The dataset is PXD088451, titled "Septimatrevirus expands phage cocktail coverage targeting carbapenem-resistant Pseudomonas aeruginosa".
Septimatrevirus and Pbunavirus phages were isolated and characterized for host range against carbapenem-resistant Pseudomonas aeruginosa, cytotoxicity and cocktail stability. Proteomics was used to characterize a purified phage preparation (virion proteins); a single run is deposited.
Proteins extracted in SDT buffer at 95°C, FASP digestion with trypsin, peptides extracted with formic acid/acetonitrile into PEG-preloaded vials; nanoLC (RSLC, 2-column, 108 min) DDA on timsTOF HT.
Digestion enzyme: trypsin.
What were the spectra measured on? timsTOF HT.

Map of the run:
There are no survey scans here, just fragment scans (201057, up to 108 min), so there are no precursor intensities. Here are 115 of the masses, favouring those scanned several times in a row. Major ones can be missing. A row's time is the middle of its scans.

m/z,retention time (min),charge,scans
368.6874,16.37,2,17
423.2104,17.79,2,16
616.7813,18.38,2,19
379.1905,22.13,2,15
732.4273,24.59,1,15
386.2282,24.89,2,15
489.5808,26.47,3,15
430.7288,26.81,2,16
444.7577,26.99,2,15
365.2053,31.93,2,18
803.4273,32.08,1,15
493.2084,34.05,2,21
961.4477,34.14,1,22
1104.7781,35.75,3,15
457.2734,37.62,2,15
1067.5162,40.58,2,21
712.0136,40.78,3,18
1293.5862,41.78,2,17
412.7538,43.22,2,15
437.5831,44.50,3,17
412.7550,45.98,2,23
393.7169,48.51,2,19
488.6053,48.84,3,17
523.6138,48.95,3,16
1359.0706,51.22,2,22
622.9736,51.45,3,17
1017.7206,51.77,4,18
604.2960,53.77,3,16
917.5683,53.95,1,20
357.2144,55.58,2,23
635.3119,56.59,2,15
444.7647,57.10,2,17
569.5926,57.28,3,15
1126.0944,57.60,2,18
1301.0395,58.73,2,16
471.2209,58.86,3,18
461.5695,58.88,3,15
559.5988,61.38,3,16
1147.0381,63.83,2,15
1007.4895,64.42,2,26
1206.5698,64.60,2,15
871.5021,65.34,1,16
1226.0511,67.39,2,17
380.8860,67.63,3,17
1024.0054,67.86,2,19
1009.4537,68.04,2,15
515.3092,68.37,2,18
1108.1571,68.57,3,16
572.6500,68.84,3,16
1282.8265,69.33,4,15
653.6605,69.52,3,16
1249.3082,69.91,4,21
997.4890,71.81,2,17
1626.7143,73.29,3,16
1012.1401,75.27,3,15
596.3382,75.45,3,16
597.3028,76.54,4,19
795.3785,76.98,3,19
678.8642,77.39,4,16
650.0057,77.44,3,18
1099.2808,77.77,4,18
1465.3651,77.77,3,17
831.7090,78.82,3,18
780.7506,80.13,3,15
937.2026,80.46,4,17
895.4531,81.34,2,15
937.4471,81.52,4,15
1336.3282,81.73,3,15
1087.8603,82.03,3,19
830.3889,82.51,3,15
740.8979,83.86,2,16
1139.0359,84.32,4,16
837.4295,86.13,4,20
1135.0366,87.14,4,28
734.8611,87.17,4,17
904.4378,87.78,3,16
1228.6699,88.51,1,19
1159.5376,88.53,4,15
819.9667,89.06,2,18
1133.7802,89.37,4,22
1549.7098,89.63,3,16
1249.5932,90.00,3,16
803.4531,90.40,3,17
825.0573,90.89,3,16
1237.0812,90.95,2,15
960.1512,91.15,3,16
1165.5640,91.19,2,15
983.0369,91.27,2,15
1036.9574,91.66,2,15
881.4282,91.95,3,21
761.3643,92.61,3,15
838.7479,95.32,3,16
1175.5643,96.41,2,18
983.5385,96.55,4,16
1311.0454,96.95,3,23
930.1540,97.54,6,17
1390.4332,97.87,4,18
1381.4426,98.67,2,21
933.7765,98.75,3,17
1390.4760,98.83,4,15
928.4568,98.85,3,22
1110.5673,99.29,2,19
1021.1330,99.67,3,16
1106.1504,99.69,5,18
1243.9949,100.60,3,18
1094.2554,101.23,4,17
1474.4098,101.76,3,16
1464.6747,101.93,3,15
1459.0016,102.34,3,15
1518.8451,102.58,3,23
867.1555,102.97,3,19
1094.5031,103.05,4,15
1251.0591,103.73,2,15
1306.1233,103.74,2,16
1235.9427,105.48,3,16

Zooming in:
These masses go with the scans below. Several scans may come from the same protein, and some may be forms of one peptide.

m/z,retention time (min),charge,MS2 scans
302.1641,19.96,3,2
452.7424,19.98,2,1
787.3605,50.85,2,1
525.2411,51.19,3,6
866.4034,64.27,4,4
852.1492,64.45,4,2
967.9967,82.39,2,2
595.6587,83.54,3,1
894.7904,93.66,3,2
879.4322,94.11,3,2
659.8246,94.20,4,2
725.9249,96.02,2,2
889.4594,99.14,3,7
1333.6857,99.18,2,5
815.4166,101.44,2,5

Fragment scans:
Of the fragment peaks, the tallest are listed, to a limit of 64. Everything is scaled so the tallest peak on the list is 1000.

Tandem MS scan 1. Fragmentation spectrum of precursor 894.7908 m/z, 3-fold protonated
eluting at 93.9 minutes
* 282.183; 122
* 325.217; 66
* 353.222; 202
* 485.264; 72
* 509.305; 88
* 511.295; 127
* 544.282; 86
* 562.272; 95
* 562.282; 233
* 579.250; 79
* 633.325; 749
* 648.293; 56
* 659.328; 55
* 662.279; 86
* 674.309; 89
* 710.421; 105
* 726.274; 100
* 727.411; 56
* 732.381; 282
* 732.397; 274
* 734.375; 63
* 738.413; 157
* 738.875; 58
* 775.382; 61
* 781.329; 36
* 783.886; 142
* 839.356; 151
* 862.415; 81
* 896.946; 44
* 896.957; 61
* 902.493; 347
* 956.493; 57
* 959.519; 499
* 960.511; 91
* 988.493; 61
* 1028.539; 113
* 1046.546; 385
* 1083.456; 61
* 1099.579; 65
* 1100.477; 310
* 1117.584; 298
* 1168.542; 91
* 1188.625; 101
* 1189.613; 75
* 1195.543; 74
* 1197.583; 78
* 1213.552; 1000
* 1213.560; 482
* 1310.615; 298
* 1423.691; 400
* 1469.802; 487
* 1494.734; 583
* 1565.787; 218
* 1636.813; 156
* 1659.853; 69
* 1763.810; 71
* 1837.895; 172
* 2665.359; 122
Interpreted peaks: [(562.282, "y5"), (633.325, "y6"), (732.381, "y7"), (902.493, "y9"), (959.519, "y10"), (1046.546, "y11"), (1117.584, "y12"), (1188.625, "y13"), (1469.802, "y16"), (579.250, "b5"), (726.274, "b6"), (839.356, "b7"), (1100.477, "b9"), (1213.552, "b10"), (1310.615, "b11"), (1423.691, "b12"), (1494.734, "b13"), (1565.787, "b14"), (1636.813, "b15"), (1837.895, "b18"), (544.282, "y5-H2O"), (1028.539, "y11-H2O"), (1099.579, "y12-H2O"), (662.279, "b6-CH4SO"), (1083.456, "b9-NH3"), (1195.543, "b10-H2O"), (1763.810, "b17-NH3"), (282.183, "internal PLA")]
Candidate: FTSDQM(+15.99)LFNLPLAAASGGLVASEQAK (0.99)

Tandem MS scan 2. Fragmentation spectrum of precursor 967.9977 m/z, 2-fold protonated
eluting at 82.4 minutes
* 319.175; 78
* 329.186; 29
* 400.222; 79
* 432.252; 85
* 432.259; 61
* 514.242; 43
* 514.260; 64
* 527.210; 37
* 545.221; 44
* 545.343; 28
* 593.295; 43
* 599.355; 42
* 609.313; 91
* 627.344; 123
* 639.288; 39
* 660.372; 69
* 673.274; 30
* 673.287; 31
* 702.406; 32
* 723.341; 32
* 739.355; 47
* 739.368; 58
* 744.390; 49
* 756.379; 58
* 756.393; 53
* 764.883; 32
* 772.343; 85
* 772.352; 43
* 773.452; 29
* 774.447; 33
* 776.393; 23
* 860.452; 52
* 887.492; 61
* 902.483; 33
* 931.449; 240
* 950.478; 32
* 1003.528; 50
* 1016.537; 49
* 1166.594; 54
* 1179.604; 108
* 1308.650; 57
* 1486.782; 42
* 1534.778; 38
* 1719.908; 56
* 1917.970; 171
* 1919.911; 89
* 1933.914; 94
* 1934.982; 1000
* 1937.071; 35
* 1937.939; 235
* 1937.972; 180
Interpreted peaks: [(319.175, "y3"), (432.259, "y4"), (545.343, "y5"), (660.372, "y6"), (773.452, "y7"), (887.492, "y8"), (1016.537, "y9"), (1179.604, "y10"), (1308.650, "y11"), (1719.908, "y15"), (860.452, "y15^2"), (329.186, "b3"), (400.222, "b4"), (514.260, "b5"), (627.344, "b6"), (756.393, "b7"), (739.368, "b7-NH3"), (599.355, "a6"), (1934.982, "p")]
Candidate: NTLANLEYENLDILGSR (0.99)

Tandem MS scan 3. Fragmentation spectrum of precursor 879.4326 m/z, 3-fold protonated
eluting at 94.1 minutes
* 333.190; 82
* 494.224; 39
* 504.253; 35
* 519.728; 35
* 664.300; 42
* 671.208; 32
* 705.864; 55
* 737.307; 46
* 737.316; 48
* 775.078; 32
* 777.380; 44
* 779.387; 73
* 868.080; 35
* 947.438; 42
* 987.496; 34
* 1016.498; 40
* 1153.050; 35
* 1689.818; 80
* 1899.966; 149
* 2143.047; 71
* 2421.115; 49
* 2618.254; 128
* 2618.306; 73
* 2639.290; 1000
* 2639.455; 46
Interpreted peaks: [(333.190, "y2"), (664.300, "y5"), (777.380, "y6"), (1689.818, "y14"), (1899.966, "y16"), (2143.047, "y18"), (2421.115, "y20"), (494.224, "b4"), (737.307, "b6"), (947.438, "b8"), (705.864, "b13-H2O^2")]
Candidate: SKDYNEPLPALSLMYHLSDEWK (0.90)

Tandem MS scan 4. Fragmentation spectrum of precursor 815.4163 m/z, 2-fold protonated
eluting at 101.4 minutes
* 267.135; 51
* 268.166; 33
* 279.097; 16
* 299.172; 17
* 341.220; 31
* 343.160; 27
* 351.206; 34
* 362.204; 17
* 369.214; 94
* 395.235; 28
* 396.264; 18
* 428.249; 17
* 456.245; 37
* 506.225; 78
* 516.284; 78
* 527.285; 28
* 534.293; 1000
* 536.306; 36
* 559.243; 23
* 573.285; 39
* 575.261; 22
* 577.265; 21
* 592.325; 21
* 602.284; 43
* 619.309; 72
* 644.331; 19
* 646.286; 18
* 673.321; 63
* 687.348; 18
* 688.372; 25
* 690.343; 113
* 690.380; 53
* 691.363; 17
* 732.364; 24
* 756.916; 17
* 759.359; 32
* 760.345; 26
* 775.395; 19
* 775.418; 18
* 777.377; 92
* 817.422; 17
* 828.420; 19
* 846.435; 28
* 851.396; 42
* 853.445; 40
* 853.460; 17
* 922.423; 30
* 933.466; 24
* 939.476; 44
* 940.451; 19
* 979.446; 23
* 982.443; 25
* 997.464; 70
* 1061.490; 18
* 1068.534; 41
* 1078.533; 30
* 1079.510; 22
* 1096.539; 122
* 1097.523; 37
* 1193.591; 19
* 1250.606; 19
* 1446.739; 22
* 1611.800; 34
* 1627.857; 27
Interpreted peaks: [(267.135, "y2"), (534.293, "y5"), (690.380, "y7"), (853.445, "y8"), (279.097, "b2"), (506.225, "b4"), (619.309, "b5"), (690.343, "b6"), (777.377, "b7"), (940.451, "b8"), (997.464, "b9"), (1096.539, "b10"), (1193.591, "b11"), (1250.606, "b12"), (362.204, "y3-H2O"), (516.284, "y5-H2O"), (602.284, "b5-NH3"), (673.321, "b6-NH3"), (760.345, "b7-NH3"), (922.423, "b8-H2O"), (979.446, "b9-H2O"), (1079.510, "b10-NH3"), (1446.739, "b14-H2O"), (1068.534, "a10"), (268.166, "internal PGL"), (299.172, "internal NLA"), (341.220, "internal LNL"), (343.160, "internal DLN"), (369.214, "internal PGLT"), (456.245, "internal DLNL")]
Candidate: YDLNLASYGVPGLTF (0.99)

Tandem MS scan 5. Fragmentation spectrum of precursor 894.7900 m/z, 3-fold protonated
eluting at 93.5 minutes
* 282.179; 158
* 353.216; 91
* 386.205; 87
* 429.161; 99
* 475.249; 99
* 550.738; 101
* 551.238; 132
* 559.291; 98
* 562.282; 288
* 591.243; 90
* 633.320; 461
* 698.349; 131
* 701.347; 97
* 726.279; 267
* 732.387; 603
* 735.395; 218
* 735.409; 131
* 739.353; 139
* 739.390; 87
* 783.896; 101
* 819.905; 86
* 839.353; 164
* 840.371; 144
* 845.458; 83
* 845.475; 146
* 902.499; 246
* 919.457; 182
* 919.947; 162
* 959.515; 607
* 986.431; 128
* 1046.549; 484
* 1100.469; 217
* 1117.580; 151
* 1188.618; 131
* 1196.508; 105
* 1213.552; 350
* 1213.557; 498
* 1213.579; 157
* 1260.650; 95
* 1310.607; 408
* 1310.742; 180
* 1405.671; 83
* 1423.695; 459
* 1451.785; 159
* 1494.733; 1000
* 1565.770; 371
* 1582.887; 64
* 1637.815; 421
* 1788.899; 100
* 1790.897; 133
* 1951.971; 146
Same precursor as scan 1 and at about the same time. The peaks in common include scan 1's y5, y6, y7, y9, y10, y11, y12 and y13.
Interpreted peaks: [(475.249, "y4"), (562.282, "y5"), (633.320, "y6"), (732.387, "y7"), (845.475, "y8"), (902.499, "y9"), (959.515, "y10"), (1046.549, "y11"), (1117.580, "y12"), (559.291, "y12^2"), (1188.618, "y13"), (735.395, "y16^2"), (1582.887, "y17"), (726.279, "b6"), (839.353, "b7"), (986.431, "b8"), (1100.469, "b9"), (1213.557, "b10"), (1310.607, "b11"), (1423.695, "b12"), (1494.733, "b13"), (1565.770, "b14"), (1451.785, "y16-H2O"), (1405.671, "b12-H2O"), (282.179, "internal PLA"), (353.216, "internal PLAA")]
Candidate: FTSDQM(+15.99)LFNLPLAAASGGLVASEQAK (0.99)

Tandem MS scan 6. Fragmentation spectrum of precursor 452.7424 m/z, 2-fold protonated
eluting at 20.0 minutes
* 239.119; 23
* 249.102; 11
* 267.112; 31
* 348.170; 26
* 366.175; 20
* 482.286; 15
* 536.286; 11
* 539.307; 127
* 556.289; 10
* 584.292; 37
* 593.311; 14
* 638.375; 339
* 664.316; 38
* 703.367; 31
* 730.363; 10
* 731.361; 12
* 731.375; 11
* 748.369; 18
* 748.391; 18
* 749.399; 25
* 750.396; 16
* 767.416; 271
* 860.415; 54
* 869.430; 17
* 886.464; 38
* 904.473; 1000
Interpreted peaks: [(482.286, "y4"), (539.307, "y5"), (638.375, "y6"), (767.416, "y7"), (267.112, "b2"), (366.175, "b3"), (536.286, "b5"), (593.311, "b6"), (730.363, "b7"), (749.399, "y7-H2O"), (750.396, "y7-NH3"), (249.102, "b2-H2O"), (348.170, "b3-H2O"), (239.119, "a2")]
Candidate: HEVGIGHR (0.99)

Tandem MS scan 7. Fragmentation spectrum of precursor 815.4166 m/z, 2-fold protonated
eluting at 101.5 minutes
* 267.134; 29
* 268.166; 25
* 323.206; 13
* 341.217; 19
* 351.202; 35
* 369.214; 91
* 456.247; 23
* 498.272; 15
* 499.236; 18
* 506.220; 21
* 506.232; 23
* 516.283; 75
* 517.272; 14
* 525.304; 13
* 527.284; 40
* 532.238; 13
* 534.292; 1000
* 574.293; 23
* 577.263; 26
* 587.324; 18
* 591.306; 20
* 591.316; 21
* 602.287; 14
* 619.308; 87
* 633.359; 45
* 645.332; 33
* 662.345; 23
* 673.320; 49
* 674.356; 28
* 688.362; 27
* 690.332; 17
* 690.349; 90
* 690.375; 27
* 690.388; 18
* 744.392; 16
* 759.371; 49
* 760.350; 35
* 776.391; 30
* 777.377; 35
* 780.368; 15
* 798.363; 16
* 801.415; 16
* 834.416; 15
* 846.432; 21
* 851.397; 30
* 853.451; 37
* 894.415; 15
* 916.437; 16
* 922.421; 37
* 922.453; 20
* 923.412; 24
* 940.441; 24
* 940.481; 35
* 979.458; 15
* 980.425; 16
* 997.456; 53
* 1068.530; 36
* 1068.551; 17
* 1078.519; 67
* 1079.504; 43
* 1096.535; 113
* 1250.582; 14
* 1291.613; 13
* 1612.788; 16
The same precursor as scan 4 and at about the same time. Recurring here: that scan's b8, b9, b10, b12, y2, y5, y7 and y8.
Interpreted peaks: [(267.134, "y2"), (534.292, "y5"), (633.359, "y6"), (690.388, "y7"), (853.451, "y8"), (940.481, "y9"), (506.220, "b4"), (619.308, "b5"), (690.349, "b6"), (777.377, "b7"), (940.441, "b8"), (997.456, "b9"), (1096.535, "b10"), (1250.582, "b12"), (516.283, "y5-H2O"), (922.453, "y9-H2O"), (602.287, "b5-NH3"), (673.320, "b6-NH3"), (759.371, "b7-H2O"), (760.350, "b7-NH3"), (922.421, "b8-H2O"), (923.412, "b8-NH3"), (979.458, "b9-H2O"), (980.425, "b9-NH3"), (1078.519, "b10-H2O"), (1079.504, "b10-NH3"), (591.316, "a5"), (1068.530, "a10"), (268.166, "internal PGL"), (341.217, "internal LNL"), (369.214, "internal PGLT"), (456.247, "internal DLNL")]
Candidate: YDLNLASYGVPGLTF (0.99)

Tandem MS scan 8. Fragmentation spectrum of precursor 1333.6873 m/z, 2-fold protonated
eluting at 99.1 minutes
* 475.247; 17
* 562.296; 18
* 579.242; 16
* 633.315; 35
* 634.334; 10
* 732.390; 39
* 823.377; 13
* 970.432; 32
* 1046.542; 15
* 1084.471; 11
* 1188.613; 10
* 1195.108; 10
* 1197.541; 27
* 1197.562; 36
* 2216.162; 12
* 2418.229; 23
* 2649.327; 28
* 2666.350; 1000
Relative to scan 5, the neutral mass is about 15.99 Da lighter. Shared peaks include that scan's y4, y6, y7, y11 and y13. Shifted by that mass: scan 5's b7 to 823.377, b8 to 970.432, b9 to 1084.471, b10 to 1197.562.
Interpreted peaks: [(475.247, "y4"), (633.315, "y6"), (732.390, "y7"), (1046.542, "y11"), (1188.613, "y13"), (2216.162, "y22"), (2418.229, "y24"), (579.242, "b5"), (823.377, "b7"), (970.432, "b8"), (1084.471, "b9"), (1197.562, "b10"), (2666.350, "p")]
Candidate: FTSDQMLFNLPLAAASGGLVASEQAK (0.90)

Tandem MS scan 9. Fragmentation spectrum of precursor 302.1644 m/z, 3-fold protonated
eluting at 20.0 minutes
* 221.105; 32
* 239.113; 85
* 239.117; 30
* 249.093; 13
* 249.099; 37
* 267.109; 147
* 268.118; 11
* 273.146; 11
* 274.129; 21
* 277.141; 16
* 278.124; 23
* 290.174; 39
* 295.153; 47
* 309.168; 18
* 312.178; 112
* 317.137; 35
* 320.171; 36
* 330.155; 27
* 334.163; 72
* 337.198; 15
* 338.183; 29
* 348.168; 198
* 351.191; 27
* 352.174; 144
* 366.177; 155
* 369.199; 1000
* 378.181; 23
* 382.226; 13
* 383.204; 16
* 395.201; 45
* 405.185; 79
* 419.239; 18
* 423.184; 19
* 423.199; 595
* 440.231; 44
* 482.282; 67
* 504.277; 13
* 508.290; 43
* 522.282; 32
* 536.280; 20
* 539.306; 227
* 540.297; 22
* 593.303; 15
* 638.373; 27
The same neutral mass as scan 6, in a different charge state and at about the same time. The peaks in common include scan 6's b2, b3, b5, b6, y4, y5 and y6.
Interpreted peaks: [(312.178, "y2"), (369.199, "y3"), (482.282, "y4"), (539.306, "y5"), (638.373, "y6"), (267.109, "b2"), (366.177, "b3"), (423.199, "b4"), (536.280, "b5"), (593.303, "b6"), (295.153, "y2-NH3"), (351.191, "y3-H2O"), (352.174, "y3-NH3"), (522.282, "y5-NH3"), (249.099, "b2-H2O"), (348.168, "b3-H2O"), (405.185, "b4-H2O"), (239.113, "a2"), (338.183, "a3"), (395.201, "a4"), (508.290, "a5")]
Candidate: HEVGIGHR (0.99)

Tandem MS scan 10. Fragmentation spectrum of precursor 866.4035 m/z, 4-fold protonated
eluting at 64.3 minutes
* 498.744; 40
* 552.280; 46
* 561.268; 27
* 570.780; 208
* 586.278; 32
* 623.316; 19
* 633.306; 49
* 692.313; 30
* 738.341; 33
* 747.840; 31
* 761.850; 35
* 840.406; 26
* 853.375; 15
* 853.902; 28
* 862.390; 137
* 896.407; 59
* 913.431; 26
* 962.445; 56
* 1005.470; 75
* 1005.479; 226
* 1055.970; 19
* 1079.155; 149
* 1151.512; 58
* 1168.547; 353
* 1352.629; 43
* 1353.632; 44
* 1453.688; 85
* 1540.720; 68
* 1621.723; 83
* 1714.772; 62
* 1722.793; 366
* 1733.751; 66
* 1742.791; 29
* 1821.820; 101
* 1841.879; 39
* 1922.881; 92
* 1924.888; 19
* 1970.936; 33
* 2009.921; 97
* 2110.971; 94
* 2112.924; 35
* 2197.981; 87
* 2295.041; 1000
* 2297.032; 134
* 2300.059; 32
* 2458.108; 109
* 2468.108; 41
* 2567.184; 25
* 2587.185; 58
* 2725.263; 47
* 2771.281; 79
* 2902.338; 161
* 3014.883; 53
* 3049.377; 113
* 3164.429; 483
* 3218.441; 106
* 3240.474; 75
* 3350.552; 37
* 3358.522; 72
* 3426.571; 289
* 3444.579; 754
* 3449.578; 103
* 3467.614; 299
Interpreted peaks: [(552.280, "y4"), (623.316, "y5"), (738.341, "y6"), (896.407, "y8"), (1621.723, "y15"), (1821.820, "y17"), (1922.881, "y18"), (2009.921, "y19"), (1005.470, "y19^2"), (2110.971, "y20"), (1055.970, "y20^2"), (2197.981, "y21"), (2295.041, "y22"), (2458.108, "y23"), (2771.281, "y25"), (2902.338, "y26"), (3049.377, "y27"), (3164.429, "y28"), (1079.155, "y29^3"), (561.268, "b5"), (692.313, "b6"), (1005.479, "b8"), (1168.547, "b9"), (633.306, "b10^2"), (1352.629, "b11"), (1453.688, "b12"), (1540.720, "b13"), (1742.791, "b15"), (1841.879, "b16"), (1970.936, "b17"), (2468.108, "b22"), (2567.184, "b23"), (2725.263, "b25"), (3218.441, "y29-NH3"), (1151.512, "b9-NH3"), (761.850, "b13-H2O^2"), (1353.632, "b11 iso1")]
Candidate: NLADFMK(+57.02)QYPSTSTTVEGHTDSVGTDAYNQK (0.70); alternatively something else (0.30)

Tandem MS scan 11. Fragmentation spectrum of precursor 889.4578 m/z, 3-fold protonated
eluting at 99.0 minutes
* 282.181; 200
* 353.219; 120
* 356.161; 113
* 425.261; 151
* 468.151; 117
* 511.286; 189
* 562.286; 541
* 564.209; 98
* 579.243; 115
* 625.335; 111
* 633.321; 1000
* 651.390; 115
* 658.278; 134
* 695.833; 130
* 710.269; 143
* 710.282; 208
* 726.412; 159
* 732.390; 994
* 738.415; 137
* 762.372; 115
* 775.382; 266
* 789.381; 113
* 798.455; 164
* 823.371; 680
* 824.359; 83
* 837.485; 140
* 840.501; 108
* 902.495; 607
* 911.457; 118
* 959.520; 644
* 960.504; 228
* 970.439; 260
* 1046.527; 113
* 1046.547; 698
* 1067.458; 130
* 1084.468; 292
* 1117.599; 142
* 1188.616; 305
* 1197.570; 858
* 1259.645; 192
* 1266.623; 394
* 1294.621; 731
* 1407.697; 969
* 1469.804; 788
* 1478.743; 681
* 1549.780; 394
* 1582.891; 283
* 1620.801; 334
Same neutral mass as scan 8, at another charge and at about the same time. Recurring here: that scan's b7, b8, b9, b10, y6, y7, y11 and y13.
Interpreted peaks: [(562.286, "y5"), (633.321, "y6"), (732.390, "y7"), (902.495, "y9"), (959.520, "y10"), (1046.547, "y11"), (1117.599, "y12"), (1188.616, "y13"), (1259.645, "y14"), (1469.804, "y16"), (1582.891, "y17"), (579.243, "b5"), (710.282, "b6"), (823.371, "b7"), (970.439, "b8"), (1084.468, "b9"), (1197.570, "b10"), (1294.621, "b11"), (1407.697, "b12"), (1478.743, "b13"), (1549.780, "b14"), (1620.801, "b15"), (1067.458, "b9-NH3"), (1266.623, "a11"), (282.181, "internal PLA"), (353.219, "internal PLAA"), (511.286, "internal PLAAAS")]
Candidate: FTSDQMLFNLPLAAASGGLVASEQAK (0.99)

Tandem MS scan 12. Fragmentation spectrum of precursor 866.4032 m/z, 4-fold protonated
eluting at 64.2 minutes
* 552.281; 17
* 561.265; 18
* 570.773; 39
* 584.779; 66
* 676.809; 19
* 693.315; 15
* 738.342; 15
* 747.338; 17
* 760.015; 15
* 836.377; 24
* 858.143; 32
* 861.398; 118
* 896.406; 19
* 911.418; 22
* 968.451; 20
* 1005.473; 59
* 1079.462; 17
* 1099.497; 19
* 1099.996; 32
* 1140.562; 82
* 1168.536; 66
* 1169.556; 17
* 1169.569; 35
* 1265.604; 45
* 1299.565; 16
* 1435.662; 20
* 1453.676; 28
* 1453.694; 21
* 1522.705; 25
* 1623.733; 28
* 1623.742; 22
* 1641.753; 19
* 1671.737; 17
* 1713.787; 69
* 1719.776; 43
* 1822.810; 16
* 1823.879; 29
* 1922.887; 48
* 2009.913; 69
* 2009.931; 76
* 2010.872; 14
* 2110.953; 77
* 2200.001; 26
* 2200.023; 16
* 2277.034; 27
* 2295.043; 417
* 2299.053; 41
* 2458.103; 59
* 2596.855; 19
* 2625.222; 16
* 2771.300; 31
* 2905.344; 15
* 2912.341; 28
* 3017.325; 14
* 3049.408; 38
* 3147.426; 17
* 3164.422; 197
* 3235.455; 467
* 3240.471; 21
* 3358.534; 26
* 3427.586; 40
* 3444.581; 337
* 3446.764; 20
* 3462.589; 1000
Interpreted peaks: [(552.281, "y4"), (738.342, "y6"), (896.406, "y8"), (1435.662, "y13"), (911.418, "y17^2"), (1922.887, "y18"), (2009.913, "y19"), (2110.953, "y20"), (1099.497, "y21^2"), (2295.043, "y22"), (2458.103, "y23"), (2771.300, "y25"), (3049.408, "y27"), (3164.422, "y28"), (3235.455, "y29"), (561.265, "b5"), (1005.473, "b8"), (1168.536, "b9"), (584.779, "b9^2"), (1265.604, "b10"), (676.809, "b11^2"), (1453.676, "b12"), (1641.753, "b14"), (2277.034, "y22-H2O"), (3147.426, "y28-NH3"), (1522.705, "b13-H2O"), (1623.742, "b14-H2O"), (1823.879, "b16-H2O"), (2009.931, "b18-H2O"), (3462.589, "p"), (1099.996, "y21^2 iso1")]
Candidate: NLADFMK(+57.02)QYPSTSTTVEGHTDSVGTDAYNQK (0.60); alternatively NLADFM(+57.02)KQYPSTSTTVEGHTDSVGTDAYNQK (0.05); alternatively something else (0.35)
Positional isomers that this scan does not fully resolve.

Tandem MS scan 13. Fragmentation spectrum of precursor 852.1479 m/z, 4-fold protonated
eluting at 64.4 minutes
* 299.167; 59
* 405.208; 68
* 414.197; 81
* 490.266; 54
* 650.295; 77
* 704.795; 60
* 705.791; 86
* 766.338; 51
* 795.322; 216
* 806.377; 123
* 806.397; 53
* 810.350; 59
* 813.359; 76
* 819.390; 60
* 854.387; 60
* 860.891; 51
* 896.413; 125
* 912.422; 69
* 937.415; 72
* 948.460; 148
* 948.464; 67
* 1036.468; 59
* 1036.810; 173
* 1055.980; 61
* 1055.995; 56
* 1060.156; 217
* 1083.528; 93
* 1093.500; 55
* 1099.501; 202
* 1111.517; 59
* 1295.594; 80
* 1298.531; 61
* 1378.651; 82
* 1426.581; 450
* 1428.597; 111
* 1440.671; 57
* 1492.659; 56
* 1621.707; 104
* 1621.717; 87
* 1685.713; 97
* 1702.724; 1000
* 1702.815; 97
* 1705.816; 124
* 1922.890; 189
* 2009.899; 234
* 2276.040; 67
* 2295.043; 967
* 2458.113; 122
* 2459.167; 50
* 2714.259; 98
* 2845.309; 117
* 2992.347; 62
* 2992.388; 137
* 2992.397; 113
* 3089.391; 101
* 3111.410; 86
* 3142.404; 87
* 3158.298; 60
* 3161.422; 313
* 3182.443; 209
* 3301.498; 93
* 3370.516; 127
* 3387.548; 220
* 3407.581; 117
Interpreted peaks: [(896.413, "y8"), (1492.659, "y14"), (1621.707, "y15"), (860.891, "y16^2"), (1922.890, "y18"), (2009.899, "y19"), (1055.980, "y20^2"), (1099.501, "y21^2"), (2295.043, "y22"), (2458.113, "y23"), (2714.259, "y25"), (2845.309, "y26"), (2992.347, "y27"), (1036.468, "y28^3"), (1060.156, "y29^3"), (299.167, "b3"), (414.197, "b4"), (948.460, "b8"), (1111.517, "b9"), (1295.594, "b11"), (3089.391, "y28-H2O"), (3161.422, "y29-NH3"), (1093.500, "b9-H2O"), (1378.651, "b12-H2O"), (1621.717, "b30-NH3^2"), (1083.528, "a9"), (1036.810, "y28^3 iso1")]
Candidate: NLADFMKQYPSTSTTVEGHTDSVGTDAYNQK (0.99)

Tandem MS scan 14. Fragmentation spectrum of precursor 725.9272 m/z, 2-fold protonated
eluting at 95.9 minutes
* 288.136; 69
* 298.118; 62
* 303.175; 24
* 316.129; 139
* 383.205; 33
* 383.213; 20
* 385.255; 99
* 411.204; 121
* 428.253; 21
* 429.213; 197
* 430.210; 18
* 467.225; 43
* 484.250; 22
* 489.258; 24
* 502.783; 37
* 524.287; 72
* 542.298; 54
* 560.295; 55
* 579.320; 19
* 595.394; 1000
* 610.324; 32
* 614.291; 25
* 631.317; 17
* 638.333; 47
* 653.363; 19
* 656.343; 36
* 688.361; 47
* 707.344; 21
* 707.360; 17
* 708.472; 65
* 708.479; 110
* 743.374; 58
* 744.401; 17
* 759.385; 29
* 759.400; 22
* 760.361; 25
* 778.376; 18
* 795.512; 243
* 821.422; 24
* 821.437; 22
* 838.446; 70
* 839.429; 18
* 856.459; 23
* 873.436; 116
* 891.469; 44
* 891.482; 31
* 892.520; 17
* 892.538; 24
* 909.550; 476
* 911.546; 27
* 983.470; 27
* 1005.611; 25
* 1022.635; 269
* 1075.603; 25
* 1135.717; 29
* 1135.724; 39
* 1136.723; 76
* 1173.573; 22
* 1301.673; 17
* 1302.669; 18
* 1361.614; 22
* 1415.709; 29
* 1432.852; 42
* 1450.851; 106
Interpreted peaks: [(385.255, "y3"), (595.394, "y5"), (708.479, "y6"), (795.512, "y7"), (909.550, "y8"), (1022.635, "y9"), (1135.717, "y10"), (316.129, "b2"), (429.213, "b3"), (542.298, "b4"), (656.343, "b5"), (743.374, "b6"), (856.459, "b7"), (892.520, "y8-NH3"), (1005.611, "y9-NH3"), (298.118, "b2-H2O"), (411.204, "b3-H2O"), (524.287, "b4-H2O"), (638.333, "b5-H2O"), (838.446, "b7-H2O"), (839.429, "b7-NH3"), (288.136, "a2"), (1450.851, "p"), (428.253, "internal IINS")]
Candidate: EWIINSIPLPLR (0.99)
Probably mixed in: IQNQLFFIATQNAQAWQR/3 at m/z 726.38, with b4 484.250, y3 489.258, y4 560.295, b6 744.401, y6 759.385, y7 873.436, b7 891.469, y10 1173.573

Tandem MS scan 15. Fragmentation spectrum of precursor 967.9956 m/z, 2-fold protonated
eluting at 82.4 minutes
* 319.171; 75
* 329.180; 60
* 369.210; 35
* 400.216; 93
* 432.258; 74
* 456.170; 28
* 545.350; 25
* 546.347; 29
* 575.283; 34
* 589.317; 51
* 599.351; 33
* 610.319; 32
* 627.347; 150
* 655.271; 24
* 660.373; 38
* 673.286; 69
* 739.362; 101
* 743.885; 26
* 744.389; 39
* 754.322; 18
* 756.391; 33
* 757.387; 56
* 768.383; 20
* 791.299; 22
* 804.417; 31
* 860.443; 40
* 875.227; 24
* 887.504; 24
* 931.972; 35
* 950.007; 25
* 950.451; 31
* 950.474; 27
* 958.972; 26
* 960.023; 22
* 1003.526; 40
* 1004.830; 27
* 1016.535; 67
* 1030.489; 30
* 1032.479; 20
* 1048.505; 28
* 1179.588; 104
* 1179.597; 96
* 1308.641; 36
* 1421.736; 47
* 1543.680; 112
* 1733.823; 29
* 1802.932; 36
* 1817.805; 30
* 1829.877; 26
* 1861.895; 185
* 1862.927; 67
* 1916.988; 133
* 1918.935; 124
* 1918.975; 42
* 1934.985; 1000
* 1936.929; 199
Same precursor as scan 2 and at about the same time. Shared peaks include that scan's y4, y5, y6, y8, y9, y10, y11 and y15^2.
Interpreted peaks: [(319.171, "y3"), (432.258, "y4"), (545.350, "y5"), (660.373, "y6"), (887.504, "y8"), (1016.535, "y9"), (1179.597, "y10"), (1308.641, "y11"), (1421.736, "y12"), (768.383, "y13^2"), (860.443, "y15^2"), (329.180, "b3"), (400.216, "b4"), (627.347, "b6"), (756.391, "b7"), (1048.505, "b9"), (1802.932, "y16-H2O"), (610.319, "b6-NH3"), (739.362, "b7-NH3"), (1030.489, "b9-H2O"), (599.351, "a6"), (958.972, "p-H2O^2"), (1934.985, "p")]
Candidate: NTLANLEYENLDILGSR (0.99)

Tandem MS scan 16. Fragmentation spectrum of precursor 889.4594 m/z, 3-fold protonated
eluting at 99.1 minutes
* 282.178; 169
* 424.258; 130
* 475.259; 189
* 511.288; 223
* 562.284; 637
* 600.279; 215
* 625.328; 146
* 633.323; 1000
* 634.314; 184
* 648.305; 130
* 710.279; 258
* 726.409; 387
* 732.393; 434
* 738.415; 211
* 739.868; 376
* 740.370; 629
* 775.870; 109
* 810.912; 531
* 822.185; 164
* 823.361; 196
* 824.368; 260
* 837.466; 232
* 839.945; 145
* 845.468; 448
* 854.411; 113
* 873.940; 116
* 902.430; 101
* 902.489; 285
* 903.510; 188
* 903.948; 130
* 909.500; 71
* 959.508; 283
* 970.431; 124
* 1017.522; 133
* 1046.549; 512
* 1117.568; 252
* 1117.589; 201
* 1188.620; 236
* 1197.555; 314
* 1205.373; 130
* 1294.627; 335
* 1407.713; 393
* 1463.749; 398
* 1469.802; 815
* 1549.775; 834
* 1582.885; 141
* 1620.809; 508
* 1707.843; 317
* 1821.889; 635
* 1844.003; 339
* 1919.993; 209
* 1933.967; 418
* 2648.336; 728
The same neutral mass as scan 8, in a different charge state and at about the same time. Shared peaks include that scan's b7, b8, b10, y4, y6, y7, y11 and y13.
Interpreted peaks: [(475.259, "y4"), (562.284, "y5"), (633.323, "y6"), (732.393, "y7"), (845.468, "y8"), (902.489, "y9"), (959.508, "y10"), (1046.549, "y11"), (1117.589, "y12"), (1188.620, "y13"), (1469.802, "y16"), (1582.885, "y17"), (1844.003, "y19"), (710.279, "b6"), (823.361, "b7"), (970.431, "b8"), (1197.555, "b10"), (1294.627, "b11"), (1407.713, "b12"), (1549.775, "b14"), (1620.809, "b15"), (1707.843, "b16"), (1821.889, "b18"), (726.409, "y16-H2O^2"), (839.945, "y18-H2O^2"), (424.258, "internal PLAAA"), (511.288, "internal PLAAAS")]
Candidate: FTSDQMLFNLPLAAASGGLVASEQAK (0.99)

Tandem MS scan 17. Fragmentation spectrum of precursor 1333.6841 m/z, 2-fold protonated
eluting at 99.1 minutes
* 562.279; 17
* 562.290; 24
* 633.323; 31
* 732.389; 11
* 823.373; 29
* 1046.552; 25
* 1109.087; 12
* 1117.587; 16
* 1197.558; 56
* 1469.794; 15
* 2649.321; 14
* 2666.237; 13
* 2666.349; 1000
The same neutral mass as scan 11, at another charge and at about the same time. The peaks in common include that scan's b7, b10, y5, y6, y7, y11, y12 and y16.
Interpreted peaks: [(562.279, "y5"), (633.323, "y6"), (732.389, "y7"), (1046.552, "y11"), (1117.587, "y12"), (1469.794, "y16"), (823.373, "b7"), (1197.558, "b10"), (2666.349, "p")]
Candidate: FTSDQMLFNLPLAAASGGLVASEQAK (0.90)

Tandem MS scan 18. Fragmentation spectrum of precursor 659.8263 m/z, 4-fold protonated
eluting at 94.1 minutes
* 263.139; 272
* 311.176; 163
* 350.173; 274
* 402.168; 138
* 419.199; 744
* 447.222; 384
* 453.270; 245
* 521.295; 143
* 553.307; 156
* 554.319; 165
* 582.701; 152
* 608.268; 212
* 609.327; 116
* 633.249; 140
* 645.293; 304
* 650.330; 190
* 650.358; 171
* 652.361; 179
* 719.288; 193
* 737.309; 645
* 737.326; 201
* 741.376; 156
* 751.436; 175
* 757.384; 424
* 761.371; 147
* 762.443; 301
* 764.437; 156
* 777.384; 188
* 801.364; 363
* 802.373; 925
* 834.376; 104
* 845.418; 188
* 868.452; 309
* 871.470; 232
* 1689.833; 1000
Same neutral mass as scan 3, at another charge and at about the same time. Shared peaks include that scan's b6, y6 and y14.
Interpreted peaks: [(777.384, "y6"), (761.371, "y12^2"), (1689.833, "y14"), (845.418, "y14^2"), (608.268, "b5"), (737.309, "b6"), (834.376, "b7"), (719.288, "b6-H2O")]
Candidate: SKDYNEPLPALSLMYHLSDEWK (0.90)

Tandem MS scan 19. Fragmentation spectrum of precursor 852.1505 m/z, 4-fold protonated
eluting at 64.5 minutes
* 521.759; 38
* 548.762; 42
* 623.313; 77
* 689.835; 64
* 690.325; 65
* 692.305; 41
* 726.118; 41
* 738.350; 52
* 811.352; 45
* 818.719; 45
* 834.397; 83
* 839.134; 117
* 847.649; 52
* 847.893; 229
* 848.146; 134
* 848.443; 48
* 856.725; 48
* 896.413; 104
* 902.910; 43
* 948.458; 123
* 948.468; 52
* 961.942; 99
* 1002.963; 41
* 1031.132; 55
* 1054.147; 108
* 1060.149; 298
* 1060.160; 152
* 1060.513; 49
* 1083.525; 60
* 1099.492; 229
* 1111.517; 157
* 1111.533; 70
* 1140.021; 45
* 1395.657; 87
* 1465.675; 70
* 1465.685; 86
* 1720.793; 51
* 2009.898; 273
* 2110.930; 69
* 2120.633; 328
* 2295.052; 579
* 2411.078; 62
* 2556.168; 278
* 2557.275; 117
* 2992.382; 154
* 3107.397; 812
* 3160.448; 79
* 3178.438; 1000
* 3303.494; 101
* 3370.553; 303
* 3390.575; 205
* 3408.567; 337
The same precursor as scan 13 and at about the same time. Shared peaks include that scan's b8, b9, y8, y19, y21^2, y22, y27 and y29^3.
Interpreted peaks: [(623.313, "y5"), (738.350, "y6"), (896.413, "y8"), (811.352, "y15^2"), (1720.793, "y16"), (961.942, "y18^2"), (2009.898, "y19"), (2110.930, "y20"), (1099.492, "y21^2"), (2295.052, "y22"), (2992.382, "y27"), (3107.397, "y28"), (3178.438, "y29"), (1060.149, "y29^3"), (692.305, "b6"), (948.458, "b8"), (1111.517, "b9"), (2411.078, "b22"), (902.910, "y17-NH3^2"), (3160.448, "y29-H2O"), (689.835, "b12-H2O^2"), (690.325, "b12-NH3^2"), (1465.675, "b13-H2O"), (834.397, "b15-H2O^2"), (1083.525, "a9"), (847.649, "p-H2O^4"), (847.893, "p-NH3^4"), (848.146, "p-NH3^4 iso1")]
Candidate: NLADFMKQYPSTSTTVEGHTDSVGTDAYNQK (0.99)

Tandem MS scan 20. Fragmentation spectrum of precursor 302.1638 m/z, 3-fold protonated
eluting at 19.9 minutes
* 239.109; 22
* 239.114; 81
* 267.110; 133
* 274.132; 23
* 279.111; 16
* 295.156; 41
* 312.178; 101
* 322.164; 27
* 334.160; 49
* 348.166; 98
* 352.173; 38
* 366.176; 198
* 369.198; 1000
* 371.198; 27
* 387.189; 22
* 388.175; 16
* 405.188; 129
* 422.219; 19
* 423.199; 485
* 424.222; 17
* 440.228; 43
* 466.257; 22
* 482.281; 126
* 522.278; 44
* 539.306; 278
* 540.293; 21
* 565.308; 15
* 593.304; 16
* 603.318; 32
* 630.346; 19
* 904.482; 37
The same neutral mass as scan 6, in a different charge state and at about the same time. Shared peaks include that scan's b2, b3, b6, y4 and y5.
Interpreted peaks: [(312.178, "y2"), (369.198, "y3"), (482.281, "y4"), (539.306, "y5"), (267.110, "b2"), (366.176, "b3"), (423.199, "b4"), (593.304, "b6"), (295.156, "y2-NH3"), (352.173, "y3-NH3"), (522.278, "y5-NH3"), (348.166, "b3-H2O"), (405.188, "b4-H2O"), (239.114, "a2"), (565.308, "a6")]
Candidate: HEVGIGHR (0.99)

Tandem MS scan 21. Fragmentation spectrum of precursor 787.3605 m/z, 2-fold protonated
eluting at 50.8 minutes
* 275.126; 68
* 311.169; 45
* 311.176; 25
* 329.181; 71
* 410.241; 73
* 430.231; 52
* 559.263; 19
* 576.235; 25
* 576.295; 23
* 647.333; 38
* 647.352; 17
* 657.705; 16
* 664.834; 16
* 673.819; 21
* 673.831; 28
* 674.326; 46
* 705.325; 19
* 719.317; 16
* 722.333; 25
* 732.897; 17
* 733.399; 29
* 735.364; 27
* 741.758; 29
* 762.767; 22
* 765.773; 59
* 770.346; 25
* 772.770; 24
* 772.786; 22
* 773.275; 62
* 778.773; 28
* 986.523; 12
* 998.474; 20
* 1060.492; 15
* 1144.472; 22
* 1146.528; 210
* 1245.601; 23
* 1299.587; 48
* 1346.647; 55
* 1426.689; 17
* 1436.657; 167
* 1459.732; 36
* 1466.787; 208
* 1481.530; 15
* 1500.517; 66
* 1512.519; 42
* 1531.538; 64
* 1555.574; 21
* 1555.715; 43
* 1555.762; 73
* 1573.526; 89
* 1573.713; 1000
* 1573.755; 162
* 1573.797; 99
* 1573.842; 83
Interpreted peaks: [(430.231, "y4"), (559.263, "y5"), (722.333, "y6"), (998.474, "y8"), (1299.587, "y10"), (1436.657, "y11"), (275.126, "b2"), (576.235, "b4"), (1144.472, "b8"), (1573.713, "p")]
Candidate: HHWDYLYEPDAK (0.90)

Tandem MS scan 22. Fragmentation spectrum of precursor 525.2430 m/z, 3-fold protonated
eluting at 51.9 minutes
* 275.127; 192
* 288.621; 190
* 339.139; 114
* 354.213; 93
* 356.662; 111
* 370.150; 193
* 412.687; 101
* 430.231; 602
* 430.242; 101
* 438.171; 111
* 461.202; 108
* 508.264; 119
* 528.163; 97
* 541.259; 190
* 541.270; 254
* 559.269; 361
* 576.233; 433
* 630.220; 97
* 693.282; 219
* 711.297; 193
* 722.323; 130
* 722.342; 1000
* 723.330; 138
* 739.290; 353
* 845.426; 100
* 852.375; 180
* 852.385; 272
The same neutral mass as scan 21, at another charge. The peaks in common include that scan's b2, b4, y4, y5 and y6.
Interpreted peaks: [(430.231, "y4"), (559.269, "y5"), (722.342, "y6"), (275.127, "b2"), (461.202, "b3"), (576.233, "b4"), (288.621, "b4^2"), (739.290, "b5"), (370.150, "b5^2"), (852.375, "b6"), (541.259, "y5-H2O"), (711.297, "a5")]
Candidate: HHWDYLYEPDAK (0.99)

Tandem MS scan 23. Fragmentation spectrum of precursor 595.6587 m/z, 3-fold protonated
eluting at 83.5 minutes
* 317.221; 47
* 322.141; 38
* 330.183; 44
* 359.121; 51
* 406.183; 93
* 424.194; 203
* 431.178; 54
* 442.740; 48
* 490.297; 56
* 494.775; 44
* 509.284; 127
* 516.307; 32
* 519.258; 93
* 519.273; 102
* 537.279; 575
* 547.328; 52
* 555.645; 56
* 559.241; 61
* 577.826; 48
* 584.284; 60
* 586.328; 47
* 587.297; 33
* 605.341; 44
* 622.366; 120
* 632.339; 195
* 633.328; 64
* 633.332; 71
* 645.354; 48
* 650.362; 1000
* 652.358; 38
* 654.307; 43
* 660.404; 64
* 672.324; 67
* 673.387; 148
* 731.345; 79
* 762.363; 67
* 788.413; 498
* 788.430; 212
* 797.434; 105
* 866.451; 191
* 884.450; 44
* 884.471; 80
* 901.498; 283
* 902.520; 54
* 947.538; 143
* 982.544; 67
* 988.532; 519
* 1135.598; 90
Interpreted peaks: [(317.221, "y3"), (673.387, "y6"), (788.413, "y7"), (901.498, "y8"), (988.532, "y9"), (494.775, "y9^2"), (1135.598, "y10"), (424.194, "b4"), (537.279, "b5"), (650.362, "b6"), (797.434, "b7"), (884.471, "b8"), (442.740, "b8^2"), (406.183, "b4-H2O"), (519.273, "b5-H2O"), (633.332, "b6-NH3"), (866.451, "b8-H2O"), (509.284, "a5"), (622.366, "a6"), (359.121, "internal DDQ"), (431.178, "internal SLDD")]
Candidate: HGQTLLFSLDDQLLGK (0.99)

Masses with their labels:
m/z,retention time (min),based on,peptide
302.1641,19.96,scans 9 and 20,HEVGIGHR
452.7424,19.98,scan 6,HEVGIGHR
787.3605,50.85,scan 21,HHWDYLYEPDAK
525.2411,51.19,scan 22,HHWDYLYEPDAK
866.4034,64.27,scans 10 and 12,NLADFMK(+57.02)QYPSTSTTVEGHTDSVGTDAYNQK (uncertain)
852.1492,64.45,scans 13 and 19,NLADFMKQYPSTSTTVEGHTDSVGTDAYNQK
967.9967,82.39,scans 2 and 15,NTLANLEYENLDILGSR
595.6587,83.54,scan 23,HGQTLLFSLDDQLLGK
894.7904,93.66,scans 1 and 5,FTSDQM(+15.99)LFNLPLAAASGGLVASEQAK
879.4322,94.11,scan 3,SKDYNEPLPALSLMYHLSDEWK
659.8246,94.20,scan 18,SKDYNEPLPALSLMYHLSDEWK
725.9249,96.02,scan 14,EWIINSIPLPLR
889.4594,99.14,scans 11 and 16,FTSDQMLFNLPLAAASGGLVASEQAK
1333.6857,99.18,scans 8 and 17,FTSDQMLFNLPLAAASGGLVASEQAK
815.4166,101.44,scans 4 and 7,YDLNLASYGVPGLTF